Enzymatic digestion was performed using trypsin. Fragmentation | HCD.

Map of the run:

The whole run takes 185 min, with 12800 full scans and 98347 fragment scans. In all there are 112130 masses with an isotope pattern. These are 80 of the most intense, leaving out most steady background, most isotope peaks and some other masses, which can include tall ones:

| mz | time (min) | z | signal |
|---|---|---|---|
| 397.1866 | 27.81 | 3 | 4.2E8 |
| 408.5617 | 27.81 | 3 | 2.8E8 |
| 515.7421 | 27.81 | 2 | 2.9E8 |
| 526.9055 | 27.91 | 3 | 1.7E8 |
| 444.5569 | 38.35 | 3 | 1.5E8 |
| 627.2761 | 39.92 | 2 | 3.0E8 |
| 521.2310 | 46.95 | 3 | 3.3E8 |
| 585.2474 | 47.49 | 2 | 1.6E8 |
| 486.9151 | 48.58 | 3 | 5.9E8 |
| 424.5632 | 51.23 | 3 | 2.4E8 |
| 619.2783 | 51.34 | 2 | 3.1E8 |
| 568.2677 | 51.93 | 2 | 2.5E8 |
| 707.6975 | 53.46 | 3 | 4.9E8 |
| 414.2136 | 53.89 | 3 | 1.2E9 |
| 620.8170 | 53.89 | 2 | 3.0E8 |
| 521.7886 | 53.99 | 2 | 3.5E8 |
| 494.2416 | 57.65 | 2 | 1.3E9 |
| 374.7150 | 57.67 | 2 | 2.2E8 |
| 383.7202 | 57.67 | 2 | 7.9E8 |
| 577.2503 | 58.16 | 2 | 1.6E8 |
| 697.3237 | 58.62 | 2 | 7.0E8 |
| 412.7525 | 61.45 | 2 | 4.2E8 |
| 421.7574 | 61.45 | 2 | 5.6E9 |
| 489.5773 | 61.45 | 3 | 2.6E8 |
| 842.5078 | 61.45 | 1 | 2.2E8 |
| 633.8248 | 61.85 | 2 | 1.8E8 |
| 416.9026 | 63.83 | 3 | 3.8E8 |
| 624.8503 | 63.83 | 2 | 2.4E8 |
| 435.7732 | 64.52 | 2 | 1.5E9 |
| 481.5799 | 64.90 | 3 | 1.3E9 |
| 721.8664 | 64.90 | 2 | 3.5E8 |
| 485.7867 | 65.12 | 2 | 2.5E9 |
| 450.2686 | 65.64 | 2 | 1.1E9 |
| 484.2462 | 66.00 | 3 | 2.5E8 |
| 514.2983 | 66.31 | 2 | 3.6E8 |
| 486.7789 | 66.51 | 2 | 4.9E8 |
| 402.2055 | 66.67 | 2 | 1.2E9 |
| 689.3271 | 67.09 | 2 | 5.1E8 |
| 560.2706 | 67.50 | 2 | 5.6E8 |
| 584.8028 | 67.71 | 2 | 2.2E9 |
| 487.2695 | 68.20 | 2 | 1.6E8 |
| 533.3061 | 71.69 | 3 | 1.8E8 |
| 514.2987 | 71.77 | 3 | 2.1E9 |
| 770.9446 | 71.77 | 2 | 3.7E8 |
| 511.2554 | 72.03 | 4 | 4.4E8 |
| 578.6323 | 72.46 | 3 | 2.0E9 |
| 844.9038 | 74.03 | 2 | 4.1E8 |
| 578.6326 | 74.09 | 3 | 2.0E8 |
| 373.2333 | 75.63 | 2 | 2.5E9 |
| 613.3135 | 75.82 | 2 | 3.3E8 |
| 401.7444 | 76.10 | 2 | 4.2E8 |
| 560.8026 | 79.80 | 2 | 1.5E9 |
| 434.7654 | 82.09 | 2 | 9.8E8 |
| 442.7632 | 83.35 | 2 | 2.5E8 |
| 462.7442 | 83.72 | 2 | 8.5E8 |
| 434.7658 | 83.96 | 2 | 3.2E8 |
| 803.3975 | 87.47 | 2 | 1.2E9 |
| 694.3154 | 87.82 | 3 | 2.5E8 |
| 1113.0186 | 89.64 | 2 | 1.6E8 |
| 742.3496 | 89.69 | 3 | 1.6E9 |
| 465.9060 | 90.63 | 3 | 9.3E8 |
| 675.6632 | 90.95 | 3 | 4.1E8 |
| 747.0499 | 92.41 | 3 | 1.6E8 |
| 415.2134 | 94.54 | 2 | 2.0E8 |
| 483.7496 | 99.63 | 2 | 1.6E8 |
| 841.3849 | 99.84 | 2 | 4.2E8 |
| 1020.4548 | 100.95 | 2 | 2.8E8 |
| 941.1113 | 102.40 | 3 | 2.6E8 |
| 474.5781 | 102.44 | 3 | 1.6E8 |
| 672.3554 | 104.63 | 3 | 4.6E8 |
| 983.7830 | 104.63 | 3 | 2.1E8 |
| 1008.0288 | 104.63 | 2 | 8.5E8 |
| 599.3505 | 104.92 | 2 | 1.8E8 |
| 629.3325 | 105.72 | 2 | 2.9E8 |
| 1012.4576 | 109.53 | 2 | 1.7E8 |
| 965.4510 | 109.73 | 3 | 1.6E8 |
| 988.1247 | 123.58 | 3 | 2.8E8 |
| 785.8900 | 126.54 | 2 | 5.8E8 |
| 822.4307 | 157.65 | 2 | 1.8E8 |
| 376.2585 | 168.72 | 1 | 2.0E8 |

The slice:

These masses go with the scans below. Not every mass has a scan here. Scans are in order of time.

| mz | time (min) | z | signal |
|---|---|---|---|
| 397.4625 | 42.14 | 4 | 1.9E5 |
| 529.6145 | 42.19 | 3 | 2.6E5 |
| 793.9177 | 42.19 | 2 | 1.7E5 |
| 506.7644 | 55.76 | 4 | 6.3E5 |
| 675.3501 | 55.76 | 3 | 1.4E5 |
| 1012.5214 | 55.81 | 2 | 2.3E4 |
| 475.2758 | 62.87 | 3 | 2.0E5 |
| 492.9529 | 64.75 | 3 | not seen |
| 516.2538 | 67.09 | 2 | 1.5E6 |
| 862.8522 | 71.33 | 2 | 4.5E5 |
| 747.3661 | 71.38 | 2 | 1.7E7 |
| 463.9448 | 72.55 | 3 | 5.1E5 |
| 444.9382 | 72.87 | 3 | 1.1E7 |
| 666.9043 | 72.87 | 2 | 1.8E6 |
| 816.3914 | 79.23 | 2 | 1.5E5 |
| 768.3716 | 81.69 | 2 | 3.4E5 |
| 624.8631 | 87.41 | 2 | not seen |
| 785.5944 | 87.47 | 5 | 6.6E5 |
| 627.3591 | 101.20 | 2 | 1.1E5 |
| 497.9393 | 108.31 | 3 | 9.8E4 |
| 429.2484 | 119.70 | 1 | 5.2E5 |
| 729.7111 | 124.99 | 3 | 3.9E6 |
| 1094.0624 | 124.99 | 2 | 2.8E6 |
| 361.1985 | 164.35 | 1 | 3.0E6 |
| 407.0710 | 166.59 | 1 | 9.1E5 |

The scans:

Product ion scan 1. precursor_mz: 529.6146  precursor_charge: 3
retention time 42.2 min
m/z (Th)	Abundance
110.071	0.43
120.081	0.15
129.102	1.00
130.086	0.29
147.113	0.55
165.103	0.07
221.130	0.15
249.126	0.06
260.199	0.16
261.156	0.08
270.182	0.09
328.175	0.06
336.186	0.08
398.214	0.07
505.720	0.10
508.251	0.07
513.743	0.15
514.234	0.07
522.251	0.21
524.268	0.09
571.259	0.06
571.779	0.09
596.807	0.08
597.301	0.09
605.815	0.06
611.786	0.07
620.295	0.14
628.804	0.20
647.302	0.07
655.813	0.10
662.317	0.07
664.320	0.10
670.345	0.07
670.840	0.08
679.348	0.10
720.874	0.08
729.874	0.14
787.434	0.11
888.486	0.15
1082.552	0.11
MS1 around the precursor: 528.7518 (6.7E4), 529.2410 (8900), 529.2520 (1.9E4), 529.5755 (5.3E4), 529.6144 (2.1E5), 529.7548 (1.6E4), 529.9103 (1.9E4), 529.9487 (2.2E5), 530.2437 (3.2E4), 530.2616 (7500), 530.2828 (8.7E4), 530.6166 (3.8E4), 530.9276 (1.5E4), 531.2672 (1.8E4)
Peak annotations:
m/z 147.113: y1 +K
m/z 260.199: y2 +I
m/z 787.434: y7
m/z 888.486: y8 +T
m/z 1082.552: y10 +GH
m/z 605.815: y11++ +Q
m/z 679.348: y12++ +F
m/z 729.874: y13++ +T
m/z 522.251: b9++
m/z 571.779: b10++ +V
m/z 628.804: b11++ +N
m/z 664.320: b12++ +A
m/z 720.874: b13++ +I
m/z 129.102: y1-H2O
m/z 130.086: y1-NH3
m/z 596.807: y11-H2O++
m/z 597.301: y11-NH3++
m/z 670.345: y12-H2O++
m/z 670.840: y12-NH3++
m/z 513.743: b9-NH3++
m/z 620.295: b11-NH3++
m/z 655.813: b12-NH3++
m/z 221.130: internal TF-CO
m/z 249.126: internal TF
m/z 110.071: immonium H
m/z 120.081: immonium F
Best match: KTFQGHTNEVNAIK [0.99]

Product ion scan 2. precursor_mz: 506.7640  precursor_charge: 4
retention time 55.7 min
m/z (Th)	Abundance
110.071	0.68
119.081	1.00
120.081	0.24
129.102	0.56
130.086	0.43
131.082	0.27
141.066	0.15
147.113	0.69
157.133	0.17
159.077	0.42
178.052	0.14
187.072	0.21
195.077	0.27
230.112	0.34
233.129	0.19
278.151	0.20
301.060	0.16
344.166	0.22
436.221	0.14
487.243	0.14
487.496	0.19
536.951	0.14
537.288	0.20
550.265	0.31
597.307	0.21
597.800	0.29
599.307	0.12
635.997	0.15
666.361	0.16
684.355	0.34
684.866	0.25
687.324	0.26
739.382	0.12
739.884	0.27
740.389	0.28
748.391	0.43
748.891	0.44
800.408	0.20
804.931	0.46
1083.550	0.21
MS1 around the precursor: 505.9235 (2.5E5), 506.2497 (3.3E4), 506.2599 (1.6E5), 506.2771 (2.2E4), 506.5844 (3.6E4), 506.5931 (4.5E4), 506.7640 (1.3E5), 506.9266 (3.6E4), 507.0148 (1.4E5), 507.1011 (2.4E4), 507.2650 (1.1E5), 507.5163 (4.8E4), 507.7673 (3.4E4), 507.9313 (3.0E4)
Peak annotations:
m/z 147.113: y1 +K
m/z 278.151: y2 +M
m/z 436.221: y4 +TG
m/z 550.265: y5 +N
m/z 687.324: y6 +H
m/z 344.166: y6++
m/z 800.408: y7 +L
m/z 1083.550: y10 +PSV
m/z 684.355: y12++ +QR
m/z 748.391: y13++ +Q
m/z 804.931: y14++ +L
m/z 536.951: y14+++
m/z 230.112: b2 +TQ
m/z 129.102: y1-H2O
m/z 130.086: y1-NH3
m/z 739.382: y13-H2O++
m/z 739.884: y13-NH3++
m/z 131.082: internal TG-CO
m/z 141.066: internal TG-H2O
m/z 159.077: internal TG
m/z 187.072: internal DA
m/z 110.071: immonium H
m/z 537.288: y14+++ 13C
m/z 740.389: y13-NH3++ 13C
m/z 748.891: y13++ 13C
Best match: TQDALQQRPSVLHNTGMK [0.99]

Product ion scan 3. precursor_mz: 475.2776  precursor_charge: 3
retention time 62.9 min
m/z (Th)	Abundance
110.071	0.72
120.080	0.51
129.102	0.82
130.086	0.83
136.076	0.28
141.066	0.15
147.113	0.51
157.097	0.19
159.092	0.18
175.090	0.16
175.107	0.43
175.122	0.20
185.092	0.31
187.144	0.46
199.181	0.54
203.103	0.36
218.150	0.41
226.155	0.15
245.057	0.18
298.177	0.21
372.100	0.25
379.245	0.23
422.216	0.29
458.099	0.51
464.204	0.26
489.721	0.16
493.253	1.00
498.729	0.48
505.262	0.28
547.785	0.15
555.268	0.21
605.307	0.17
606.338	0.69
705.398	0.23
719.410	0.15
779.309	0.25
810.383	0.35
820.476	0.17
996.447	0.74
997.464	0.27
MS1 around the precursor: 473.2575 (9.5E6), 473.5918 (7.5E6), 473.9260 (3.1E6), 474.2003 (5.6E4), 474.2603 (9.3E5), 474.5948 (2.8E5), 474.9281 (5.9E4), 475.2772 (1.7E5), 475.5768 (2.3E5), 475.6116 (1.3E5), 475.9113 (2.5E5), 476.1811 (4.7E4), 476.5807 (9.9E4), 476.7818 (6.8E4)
Peak annotations:
m/z 175.122: y1 +R
m/z 422.216: y3 +GW[+3.9949]
m/z 493.253: y4 +A
m/z 606.338: y5 +I
m/z 719.410: y6 +I
m/z 820.476: y7 +T
m/z 379.245: b3 +KIH
m/z 705.398: b6 +PQT
m/z 110.071: immonium H
m/z 159.092: immonium W
Best match: KIHPQTIIAGW[+3.9949]R [0.85] / other [0.15]

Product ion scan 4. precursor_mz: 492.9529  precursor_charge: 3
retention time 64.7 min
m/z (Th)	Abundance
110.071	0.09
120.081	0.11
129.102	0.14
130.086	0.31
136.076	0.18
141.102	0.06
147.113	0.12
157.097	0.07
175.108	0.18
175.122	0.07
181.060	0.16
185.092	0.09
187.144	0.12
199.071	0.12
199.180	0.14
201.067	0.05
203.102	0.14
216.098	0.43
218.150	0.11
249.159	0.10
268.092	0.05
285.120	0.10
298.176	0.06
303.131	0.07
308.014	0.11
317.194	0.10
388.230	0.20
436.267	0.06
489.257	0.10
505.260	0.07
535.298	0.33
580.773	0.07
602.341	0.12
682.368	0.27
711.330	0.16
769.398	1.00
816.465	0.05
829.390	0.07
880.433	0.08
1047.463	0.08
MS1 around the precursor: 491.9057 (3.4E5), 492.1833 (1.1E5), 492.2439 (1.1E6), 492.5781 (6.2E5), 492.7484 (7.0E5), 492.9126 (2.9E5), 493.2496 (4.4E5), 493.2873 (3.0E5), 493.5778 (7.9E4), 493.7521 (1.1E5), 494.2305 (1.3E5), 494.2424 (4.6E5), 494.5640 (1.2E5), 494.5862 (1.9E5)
Peak annotations:
m/z 489.257: y4
m/z 602.341: y5 +I
m/z 816.465: y7 +TI
m/z 436.267: b3 +KIH[+57.0215]
m/z 110.071: immonium H
Best match: KIH[+57.0215]PQTIIAGWR [0.35] / other [0.65]

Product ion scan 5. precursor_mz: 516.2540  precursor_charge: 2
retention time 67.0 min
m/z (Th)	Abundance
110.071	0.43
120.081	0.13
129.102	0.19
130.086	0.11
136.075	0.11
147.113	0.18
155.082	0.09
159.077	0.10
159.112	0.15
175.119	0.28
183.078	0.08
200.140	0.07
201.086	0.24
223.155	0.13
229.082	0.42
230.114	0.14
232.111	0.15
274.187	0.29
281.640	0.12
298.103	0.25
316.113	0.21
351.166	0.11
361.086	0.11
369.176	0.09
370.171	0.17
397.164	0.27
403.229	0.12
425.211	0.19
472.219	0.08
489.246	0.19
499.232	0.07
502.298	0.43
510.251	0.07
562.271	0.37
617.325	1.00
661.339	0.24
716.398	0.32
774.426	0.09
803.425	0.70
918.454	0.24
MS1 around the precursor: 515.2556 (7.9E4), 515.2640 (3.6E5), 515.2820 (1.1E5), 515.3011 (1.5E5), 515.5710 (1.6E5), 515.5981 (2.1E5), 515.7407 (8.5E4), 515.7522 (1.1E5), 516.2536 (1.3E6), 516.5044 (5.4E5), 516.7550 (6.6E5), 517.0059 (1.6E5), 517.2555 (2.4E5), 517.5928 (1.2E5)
Peak annotations:
m/z 175.119: y1 +R
m/z 274.187: y2 +V
m/z 403.229: y3 +E
m/z 502.298: y4 +V
m/z 617.325: y5 +D
m/z 716.398: y6 +V
m/z 803.425: y7 +S
m/z 918.454: y8 +D
m/z 229.082: b2 +[+42.0106]-AD
m/z 316.113: b3 +S
m/z 298.103: b3-H2O
m/z 201.086: a2
Best match: [+42.0106]-ADSVDVEVR [0.90]

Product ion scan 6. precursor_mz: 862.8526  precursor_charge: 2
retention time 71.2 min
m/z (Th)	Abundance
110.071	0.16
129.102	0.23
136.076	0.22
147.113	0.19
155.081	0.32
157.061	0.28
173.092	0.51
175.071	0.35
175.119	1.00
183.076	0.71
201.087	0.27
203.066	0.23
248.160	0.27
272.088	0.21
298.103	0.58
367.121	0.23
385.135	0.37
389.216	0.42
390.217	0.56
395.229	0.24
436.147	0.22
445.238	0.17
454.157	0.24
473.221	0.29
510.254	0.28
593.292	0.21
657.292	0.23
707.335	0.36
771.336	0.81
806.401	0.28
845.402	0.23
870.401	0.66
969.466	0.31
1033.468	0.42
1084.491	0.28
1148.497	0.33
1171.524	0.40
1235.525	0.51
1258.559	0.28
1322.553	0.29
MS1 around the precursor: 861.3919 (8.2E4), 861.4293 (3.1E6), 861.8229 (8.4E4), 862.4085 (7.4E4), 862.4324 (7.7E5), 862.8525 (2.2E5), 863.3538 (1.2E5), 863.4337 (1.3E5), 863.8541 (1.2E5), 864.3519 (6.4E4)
Peak annotations:
m/z 147.113: y1 +K
m/z 248.160: y2 +T
m/z 395.229: y3 +F
m/z 510.254: y4 +D
m/z 657.292: y5 +M[+15.9949]
m/z 771.336: y6 +N
m/z 870.401: y7 +V
m/z 1033.468: y8 +Y
m/z 1148.497: y9 +D
m/z 1235.525: y10 +S
m/z 1322.553: y11 +S
m/z 201.087: b2 +EA
m/z 129.102: y1-H2O
m/z 593.292: y5-CH4SO
m/z 707.335: y6-CH4SO
m/z 806.401: y7-CH4SO
m/z 969.466: y8-CH4SO
m/z 1084.491: y9-CH4SO
m/z 1171.524: y10-CH4SO
m/z 1258.559: y11-CH4SO
m/z 183.076: b2-H2O
m/z 298.103: b3-H2O
m/z 385.135: b4-H2O
m/z 173.092: a2
m/z 157.061: internal SS-H2O
m/z 175.071: internal SS
m/z 203.066: internal DS
m/z 136.076: immonium Y
Best match: EADSSSDYVNM[+15.9949]DFTK [0.99]

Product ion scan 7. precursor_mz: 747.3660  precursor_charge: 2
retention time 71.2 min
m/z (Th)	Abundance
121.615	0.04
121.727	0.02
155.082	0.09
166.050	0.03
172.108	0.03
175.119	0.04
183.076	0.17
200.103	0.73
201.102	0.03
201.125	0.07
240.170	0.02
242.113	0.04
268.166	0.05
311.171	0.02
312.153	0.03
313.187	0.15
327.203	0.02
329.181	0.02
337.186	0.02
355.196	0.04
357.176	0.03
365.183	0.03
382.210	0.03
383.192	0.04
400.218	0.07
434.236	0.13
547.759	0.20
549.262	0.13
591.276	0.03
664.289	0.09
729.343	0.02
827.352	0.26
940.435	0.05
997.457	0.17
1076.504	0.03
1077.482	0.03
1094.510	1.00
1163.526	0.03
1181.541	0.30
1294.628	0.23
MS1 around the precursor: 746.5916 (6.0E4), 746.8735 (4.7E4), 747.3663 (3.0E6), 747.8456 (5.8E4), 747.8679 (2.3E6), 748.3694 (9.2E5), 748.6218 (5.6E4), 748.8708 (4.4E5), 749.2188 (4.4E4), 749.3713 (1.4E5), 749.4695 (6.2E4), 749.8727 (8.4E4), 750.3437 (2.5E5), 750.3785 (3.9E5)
Peak annotations:
m/z 175.119: y1 +R
m/z 434.236: y4 +TSA
m/z 549.262: y5 +D
m/z 664.289: y6 +D
m/z 827.352: y7 +Y
m/z 940.435: y8 +I
m/z 997.457: y9 +G
m/z 1094.510: y10 +P
m/z 547.759: y10++
m/z 1181.541: y11 +S
m/z 591.276: y11++
m/z 1294.628: y12 +L
m/z 200.103: b2 +AQ
m/z 313.187: b3 +L
m/z 400.218: b4 +S
m/z 1076.504: y10-H2O
m/z 1077.482: y10-NH3
m/z 1163.526: y11-H2O
m/z 183.076: b2-NH3
m/z 382.210: b4-H2O
m/z 383.192: b4-NH3
m/z 172.108: a2
m/z 155.082: internal PG
m/z 201.125: internal LS
m/z 242.113: internal SPG
m/z 268.166: internal PGI
m/z 311.171: internal QLS-H2O
m/z 329.181: internal QLS
m/z 355.196: internal LSPG
Best match: AQLSPGIYDDTSAR [0.99]

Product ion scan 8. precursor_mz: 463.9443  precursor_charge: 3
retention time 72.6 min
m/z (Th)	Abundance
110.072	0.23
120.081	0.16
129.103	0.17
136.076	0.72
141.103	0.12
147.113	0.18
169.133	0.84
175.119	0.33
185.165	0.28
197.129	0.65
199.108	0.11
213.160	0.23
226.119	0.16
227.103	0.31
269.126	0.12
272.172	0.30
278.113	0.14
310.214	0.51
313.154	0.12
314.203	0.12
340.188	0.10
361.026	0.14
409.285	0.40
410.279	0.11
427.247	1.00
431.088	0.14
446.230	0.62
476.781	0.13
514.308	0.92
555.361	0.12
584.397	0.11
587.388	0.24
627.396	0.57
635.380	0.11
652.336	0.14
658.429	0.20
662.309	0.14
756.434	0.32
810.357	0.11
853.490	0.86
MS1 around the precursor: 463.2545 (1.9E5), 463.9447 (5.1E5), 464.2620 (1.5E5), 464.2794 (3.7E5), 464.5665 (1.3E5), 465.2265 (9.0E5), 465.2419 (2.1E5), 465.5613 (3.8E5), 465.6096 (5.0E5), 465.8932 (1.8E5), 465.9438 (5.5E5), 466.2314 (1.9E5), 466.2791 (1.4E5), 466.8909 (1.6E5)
Peak annotations:
m/z 175.119: y1 +R
m/z 272.172: y2 +P
m/z 514.308: y4 +GK[+57.0215]
m/z 627.396: y5 +L
m/z 314.203: y5++
m/z 756.434: y6 +E
m/z 853.490: y7 +P
m/z 427.247: y7++
m/z 476.781: y8++ +V
m/z 226.119: b3 +GAP
m/z 310.214: internal PVI
m/z 340.188: internal PEL
m/z 635.380: internal PVIVPE
Best match: GAPVIVPELGK[+57.0215]PR [0.75] / other [0.25]

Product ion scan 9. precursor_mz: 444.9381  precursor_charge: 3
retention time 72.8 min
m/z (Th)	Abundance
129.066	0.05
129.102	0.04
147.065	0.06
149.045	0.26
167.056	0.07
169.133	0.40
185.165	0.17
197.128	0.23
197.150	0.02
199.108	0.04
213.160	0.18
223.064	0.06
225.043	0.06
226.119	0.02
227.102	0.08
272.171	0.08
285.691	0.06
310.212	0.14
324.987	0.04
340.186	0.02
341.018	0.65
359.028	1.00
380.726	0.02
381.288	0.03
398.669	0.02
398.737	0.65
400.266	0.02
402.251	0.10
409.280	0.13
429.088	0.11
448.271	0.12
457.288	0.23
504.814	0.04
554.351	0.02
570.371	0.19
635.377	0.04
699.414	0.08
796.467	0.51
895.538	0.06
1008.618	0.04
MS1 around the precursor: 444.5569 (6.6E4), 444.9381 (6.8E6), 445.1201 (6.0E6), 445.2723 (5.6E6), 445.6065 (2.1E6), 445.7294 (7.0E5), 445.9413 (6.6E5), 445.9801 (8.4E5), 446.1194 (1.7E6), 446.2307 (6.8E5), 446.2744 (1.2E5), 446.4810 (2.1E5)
Peak annotations:
m/z 272.171: y2 +PR
m/z 400.266: y3 +K
m/z 457.288: y4 +G
m/z 570.371: y5 +L
m/z 285.691: y5++
m/z 699.414: y6 +E
m/z 796.467: y7 +P
m/z 398.737: y7++
m/z 895.538: y8 +V
m/z 448.271: y8++
m/z 1008.618: y9 +I
m/z 504.814: y9++
m/z 554.351: y10++ +V
m/z 402.251: y11+++ +P
m/z 129.066: b2 +GA
m/z 226.119: b3 +P
m/z 310.212: internal PVI
m/z 340.186: internal PEL
m/z 409.280: internal PVIV
m/z 635.377: internal PVIVPE
Best match: GAPVIVPELGKPR [0.99]

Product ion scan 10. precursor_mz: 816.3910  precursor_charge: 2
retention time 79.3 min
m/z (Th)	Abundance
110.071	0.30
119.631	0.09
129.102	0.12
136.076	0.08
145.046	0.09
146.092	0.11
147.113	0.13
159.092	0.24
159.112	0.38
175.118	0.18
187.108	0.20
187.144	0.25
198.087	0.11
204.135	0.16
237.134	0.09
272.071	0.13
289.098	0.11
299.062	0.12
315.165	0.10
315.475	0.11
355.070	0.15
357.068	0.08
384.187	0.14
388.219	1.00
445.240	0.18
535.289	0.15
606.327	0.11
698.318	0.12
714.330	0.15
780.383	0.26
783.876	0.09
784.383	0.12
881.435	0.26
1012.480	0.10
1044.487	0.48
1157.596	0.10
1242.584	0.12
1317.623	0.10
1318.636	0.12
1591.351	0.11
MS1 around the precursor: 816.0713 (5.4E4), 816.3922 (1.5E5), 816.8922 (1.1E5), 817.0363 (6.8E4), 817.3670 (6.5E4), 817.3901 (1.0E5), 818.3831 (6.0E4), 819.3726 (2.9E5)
Peak annotations:
m/z 147.113: y1 +K
m/z 204.135: y2 +G
m/z 388.219: y4 +PS
m/z 535.289: y5 +F
m/z 606.327: y6 +A
m/z 780.383: y8 +SS
m/z 881.435: y9 +T
m/z 1044.487: y10 +Y
m/z 1157.596: y11 +L
m/z 1317.623: y12 +C[+57.0215]
m/z 187.108: b2 +SV
m/z 315.165: b3 +Q
m/z 129.102: y1-H2O
m/z 714.330: y13-H2O++
m/z 159.112: a2
m/z 289.098: internal QC[+57.0215]
m/z 136.076: immonium Y
m/z 1318.636: y12 13C
Best match: SVQC[+57.0215]LYTSSAFPSGK [0.99]

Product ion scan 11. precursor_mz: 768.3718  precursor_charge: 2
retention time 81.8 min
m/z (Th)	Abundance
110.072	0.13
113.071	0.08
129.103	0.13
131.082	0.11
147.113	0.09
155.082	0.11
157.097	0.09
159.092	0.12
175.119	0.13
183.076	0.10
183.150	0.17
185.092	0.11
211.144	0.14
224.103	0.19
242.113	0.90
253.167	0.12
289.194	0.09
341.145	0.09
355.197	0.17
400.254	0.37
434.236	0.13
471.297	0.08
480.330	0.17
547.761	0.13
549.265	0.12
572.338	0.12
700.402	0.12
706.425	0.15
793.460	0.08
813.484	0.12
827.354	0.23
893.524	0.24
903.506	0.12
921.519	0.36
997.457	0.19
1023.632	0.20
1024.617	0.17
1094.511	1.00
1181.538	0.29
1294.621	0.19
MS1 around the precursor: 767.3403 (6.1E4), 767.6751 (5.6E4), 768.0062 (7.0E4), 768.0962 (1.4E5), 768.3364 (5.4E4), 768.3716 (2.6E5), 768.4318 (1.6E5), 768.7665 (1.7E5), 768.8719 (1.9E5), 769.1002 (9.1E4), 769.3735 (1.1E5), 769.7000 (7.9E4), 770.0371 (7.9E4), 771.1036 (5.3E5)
Relative to scan 7, the neutral mass is about 42.01 Da heavier. Recurring here: scan 7's y4, y5, y7, y9, y10, y10++, y11 and y12. Moved by the same mass: that scan's b2 to 242.113, b3 to 355.197.
Peak annotations:
m/z 175.119: y1 +R
m/z 434.236: y4 +TSA
m/z 549.265: y5 +D
m/z 827.354: y7 +YD
m/z 997.457: y9 +GI
m/z 1094.511: y10 +P
m/z 547.761: y10++
m/z 1181.538: y11 +S
m/z 1294.621: y12 +L
m/z 242.113: b2 +[+42.0106]-AQ
m/z 355.197: b3 +L
m/z 224.103: b2-H2O
m/z 155.082: internal PG
m/z 157.097: internal SP-CO
m/z 185.092: internal SP
Best match: [+42.0106]-AQLSPGIYDDTSAR [0.85] / other [0.15]

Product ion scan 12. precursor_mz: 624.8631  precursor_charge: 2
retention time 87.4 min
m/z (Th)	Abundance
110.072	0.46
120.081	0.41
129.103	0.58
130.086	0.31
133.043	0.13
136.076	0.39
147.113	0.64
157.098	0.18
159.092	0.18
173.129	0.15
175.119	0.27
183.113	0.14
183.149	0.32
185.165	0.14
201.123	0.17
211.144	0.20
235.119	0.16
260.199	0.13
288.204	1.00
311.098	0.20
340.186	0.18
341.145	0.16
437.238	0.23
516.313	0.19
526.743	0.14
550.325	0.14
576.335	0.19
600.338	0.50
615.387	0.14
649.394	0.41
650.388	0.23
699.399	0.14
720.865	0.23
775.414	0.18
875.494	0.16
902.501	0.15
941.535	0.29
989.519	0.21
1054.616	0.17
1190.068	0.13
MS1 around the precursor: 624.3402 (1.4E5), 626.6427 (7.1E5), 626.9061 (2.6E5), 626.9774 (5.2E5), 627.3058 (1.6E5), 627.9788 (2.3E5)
Peak annotations:
m/z 147.113: y1 +K
m/z 260.199: y2 +I
m/z 600.338: y5 +PEN
m/z 699.399: y6 +V
m/z 941.535: y8 +EI
m/z 1054.616: y9 +L
m/z 576.335: y10++ +P
m/z 437.238: b4
m/z 550.325: b5 +I
m/z 649.394: b6 +V
m/z 875.494: b8 +PE
m/z 989.519: b9 +N
m/z 129.103: y1-H2O
m/z 130.086: y1-NH3
m/z 340.186: internal PLE
m/z 341.145: internal PEN
Best match: PPLEIVPENIK [0.99]

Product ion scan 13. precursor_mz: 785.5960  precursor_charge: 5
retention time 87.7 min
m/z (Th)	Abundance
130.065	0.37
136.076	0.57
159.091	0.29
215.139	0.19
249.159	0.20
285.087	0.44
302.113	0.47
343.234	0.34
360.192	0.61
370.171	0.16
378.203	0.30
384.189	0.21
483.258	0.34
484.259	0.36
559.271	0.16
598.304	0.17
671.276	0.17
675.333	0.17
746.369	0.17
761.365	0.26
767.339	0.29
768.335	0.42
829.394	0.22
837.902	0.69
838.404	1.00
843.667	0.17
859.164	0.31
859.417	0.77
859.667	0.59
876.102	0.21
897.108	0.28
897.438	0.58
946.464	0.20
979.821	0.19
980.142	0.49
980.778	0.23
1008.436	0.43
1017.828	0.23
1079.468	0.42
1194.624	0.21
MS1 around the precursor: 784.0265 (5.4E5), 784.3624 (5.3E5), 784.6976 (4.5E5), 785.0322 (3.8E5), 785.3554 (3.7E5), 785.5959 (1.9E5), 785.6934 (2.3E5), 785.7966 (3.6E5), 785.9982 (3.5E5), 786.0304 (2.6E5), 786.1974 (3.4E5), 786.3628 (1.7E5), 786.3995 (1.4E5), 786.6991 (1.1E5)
Peak annotations:
m/z 675.333: y7
m/z 746.369: y8 +A
m/z 1194.624: y12
m/z 897.108: y26+++
m/z 979.821: y28+++ +TF
m/z 215.139: b2 +IT
m/z 378.203: b3 +Y
m/z 360.192: b3-H2O
m/z 136.076: immonium Y
m/z 897.438: y26+++ 13C
Best match: ITYIPGTQITFPPRPYNSASM[+15.9949]SPGHPTHLAAAASAER [0.50] / other [0.50]

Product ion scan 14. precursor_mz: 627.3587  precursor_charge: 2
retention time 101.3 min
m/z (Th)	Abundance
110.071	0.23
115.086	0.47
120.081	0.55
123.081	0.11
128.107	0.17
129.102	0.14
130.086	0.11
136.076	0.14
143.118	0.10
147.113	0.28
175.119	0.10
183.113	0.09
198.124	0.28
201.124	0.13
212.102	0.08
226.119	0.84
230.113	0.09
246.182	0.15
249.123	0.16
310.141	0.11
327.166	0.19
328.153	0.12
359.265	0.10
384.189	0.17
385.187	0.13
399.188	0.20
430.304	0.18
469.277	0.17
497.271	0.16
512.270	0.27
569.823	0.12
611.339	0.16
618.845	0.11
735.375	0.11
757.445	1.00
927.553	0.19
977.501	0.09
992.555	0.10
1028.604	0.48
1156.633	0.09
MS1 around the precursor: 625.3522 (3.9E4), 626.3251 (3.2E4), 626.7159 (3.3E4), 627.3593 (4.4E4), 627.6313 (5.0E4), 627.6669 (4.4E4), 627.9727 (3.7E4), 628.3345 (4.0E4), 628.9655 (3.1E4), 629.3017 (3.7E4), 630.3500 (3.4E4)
Peak annotations:
m/z 147.113: y1 +K
m/z 246.182: y2 +V
m/z 359.265: y3 +L
m/z 430.304: y4 +A
m/z 757.445: y7 +PTE
m/z 927.553: y9 +GI
m/z 1028.604: y10 +T
m/z 226.119: b2 +PQ
m/z 327.166: b3 +T
m/z 384.189: b4 +G
m/z 497.271: b5 +I
m/z 129.102: y1-H2O
m/z 130.086: y1-NH3
m/z 569.823: y11-H2O++
m/z 310.141: b3-NH3
m/z 198.124: a2
m/z 469.277: a5
m/z 618.845: precursor-NH3++
m/z 212.102: internal QT-H2O
m/z 230.113: internal QT
m/z 328.153: internal PTE
m/z 399.188: internal PTEA
m/z 512.270: internal PTEAL
m/z 611.339: internal PTEALV
Best match: PQTGIPTEALVK [0.99]

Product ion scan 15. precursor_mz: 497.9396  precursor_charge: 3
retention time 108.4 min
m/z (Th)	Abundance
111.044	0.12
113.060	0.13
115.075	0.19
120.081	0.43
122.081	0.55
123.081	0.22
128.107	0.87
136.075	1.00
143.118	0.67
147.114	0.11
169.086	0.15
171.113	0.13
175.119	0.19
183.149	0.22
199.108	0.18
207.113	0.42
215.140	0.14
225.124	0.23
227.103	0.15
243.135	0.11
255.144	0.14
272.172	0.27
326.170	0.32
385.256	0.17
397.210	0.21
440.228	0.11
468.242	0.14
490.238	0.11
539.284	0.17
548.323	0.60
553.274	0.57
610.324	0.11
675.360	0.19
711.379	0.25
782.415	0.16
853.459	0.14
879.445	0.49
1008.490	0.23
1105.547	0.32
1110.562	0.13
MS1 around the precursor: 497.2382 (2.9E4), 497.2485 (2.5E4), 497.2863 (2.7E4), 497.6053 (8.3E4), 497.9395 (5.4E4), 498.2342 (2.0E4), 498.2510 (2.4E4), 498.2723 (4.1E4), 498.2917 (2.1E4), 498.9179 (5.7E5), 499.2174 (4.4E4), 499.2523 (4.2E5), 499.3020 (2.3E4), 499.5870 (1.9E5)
Peak annotations:
m/z 175.119: y1 +R
m/z 272.172: y2 +P
m/z 385.256: y3 +L
m/z 548.323: y4 +Y
m/z 711.379: y5 +Y
m/z 782.415: y6 +A
m/z 853.459: y7 +A
m/z 1110.562: y10 +DAA
m/z 171.113: b2 +GI
m/z 255.144: y2-NH3
m/z 143.118: a2
m/z 326.170: internal PLD
m/z 397.210: internal PLDA
m/z 539.284: internal PLDAAA
m/z 136.075: immonium Y
Best match: GIPLDAAAAYYLPR as its M+1 isotope [0.99]

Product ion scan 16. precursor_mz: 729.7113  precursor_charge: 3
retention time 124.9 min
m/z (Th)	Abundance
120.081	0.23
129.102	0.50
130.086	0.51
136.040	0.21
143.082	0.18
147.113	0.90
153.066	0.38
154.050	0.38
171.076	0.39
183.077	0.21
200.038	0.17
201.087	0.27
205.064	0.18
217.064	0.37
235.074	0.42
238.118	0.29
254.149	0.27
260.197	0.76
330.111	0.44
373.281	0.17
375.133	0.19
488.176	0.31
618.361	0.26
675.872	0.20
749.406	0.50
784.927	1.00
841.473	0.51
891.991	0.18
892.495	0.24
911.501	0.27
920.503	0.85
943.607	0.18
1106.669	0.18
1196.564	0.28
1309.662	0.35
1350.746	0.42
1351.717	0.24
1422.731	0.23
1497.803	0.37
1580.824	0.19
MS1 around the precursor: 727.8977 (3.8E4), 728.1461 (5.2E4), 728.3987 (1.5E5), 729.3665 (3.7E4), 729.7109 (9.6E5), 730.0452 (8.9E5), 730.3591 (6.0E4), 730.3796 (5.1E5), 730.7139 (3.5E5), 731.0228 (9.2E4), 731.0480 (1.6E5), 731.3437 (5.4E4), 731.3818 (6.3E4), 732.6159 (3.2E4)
Peak annotations:
m/z 147.113: y1 +K
m/z 260.197: y2 +I
m/z 373.281: y3 +I
m/z 943.607: y8
m/z 1106.669: y9 +Y
m/z 618.361: y10++ +E
m/z 1350.746: y11 +D
m/z 675.872: y11++
m/z 1497.803: y12 +F
m/z 749.406: y12++
m/z 784.927: y13++ +A
m/z 841.473: y14++ +L
m/z 891.991: y15++ +T
m/z 920.503: y16++ +G
m/z 201.087: b2 +[+42.0106]-AS
m/z 129.102: y1-H2O
m/z 130.086: y1-NH3
m/z 911.501: y16-H2O++
m/z 183.077: b2-H2O
m/z 330.111: b3-H2O
m/z 488.176: b5-H2O
m/z 205.064: internal M[+15.9949]G
m/z 217.064: internal SM[+15.9949]-H2O
m/z 235.074: internal SM[+15.9949]
m/z 120.081: immonium F
m/z 892.495: y15++ 13C
Best match: [+42.0106]-ASM[+15.9949]GTLAFDEYGRPFLIIK [0.99]

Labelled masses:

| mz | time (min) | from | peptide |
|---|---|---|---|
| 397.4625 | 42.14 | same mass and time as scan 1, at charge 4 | KTFQGHTNEVNAIK |
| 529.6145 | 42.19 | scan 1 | KTFQGHTNEVNAIK |
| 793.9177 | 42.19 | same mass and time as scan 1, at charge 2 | KTFQGHTNEVNAIK |
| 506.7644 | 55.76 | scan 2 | TQDALQQRPSVLHNTGMK |
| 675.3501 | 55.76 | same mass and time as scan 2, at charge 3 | TQDALQQRPSVLHNTGMK |
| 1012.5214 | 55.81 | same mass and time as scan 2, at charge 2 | TQDALQQRPSVLHNTGMK |
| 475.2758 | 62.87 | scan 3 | KIHPQTIIAGW[+3.9949]R |
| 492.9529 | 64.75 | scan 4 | KIH[+57.0215]PQTIIAGWR (only a guess) |
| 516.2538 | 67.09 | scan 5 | [+42.0106]-ADSVDVEVR |
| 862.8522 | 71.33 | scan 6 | EADSSSDYVNM[+15.9949]DFTK |
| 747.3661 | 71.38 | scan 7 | AQLSPGIYDDTSAR |
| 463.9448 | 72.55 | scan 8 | GAPVIVPELGK[+57.0215]PR (uncertain) |
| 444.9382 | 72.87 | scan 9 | GAPVIVPELGKPR |
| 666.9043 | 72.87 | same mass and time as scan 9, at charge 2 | GAPVIVPELGKPR |
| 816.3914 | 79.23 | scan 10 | SVQC[+57.0215]LYTSSAFPSGK |
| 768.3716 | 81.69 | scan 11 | [+42.0106]-AQLSPGIYDDTSAR |
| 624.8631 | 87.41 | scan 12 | PPLEIVPENIK |
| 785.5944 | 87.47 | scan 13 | ITYIPGTQITFPPRPYNSASM[+15.9949]SPGHPTHLAAAASAER (uncertain) |
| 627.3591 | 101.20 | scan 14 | PQTGIPTEALVK |
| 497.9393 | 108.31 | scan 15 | GIPLDAAAAYYLPR as its M+1 isotope |
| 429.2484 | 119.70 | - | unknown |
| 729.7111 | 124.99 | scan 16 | [+42.0106]-ASM[+15.9949]GTLAFDEYGRPFLIIK |
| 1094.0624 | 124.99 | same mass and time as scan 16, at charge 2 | [+42.0106]-ASM[+15.9949]GTLAFDEYGRPFLIIK |
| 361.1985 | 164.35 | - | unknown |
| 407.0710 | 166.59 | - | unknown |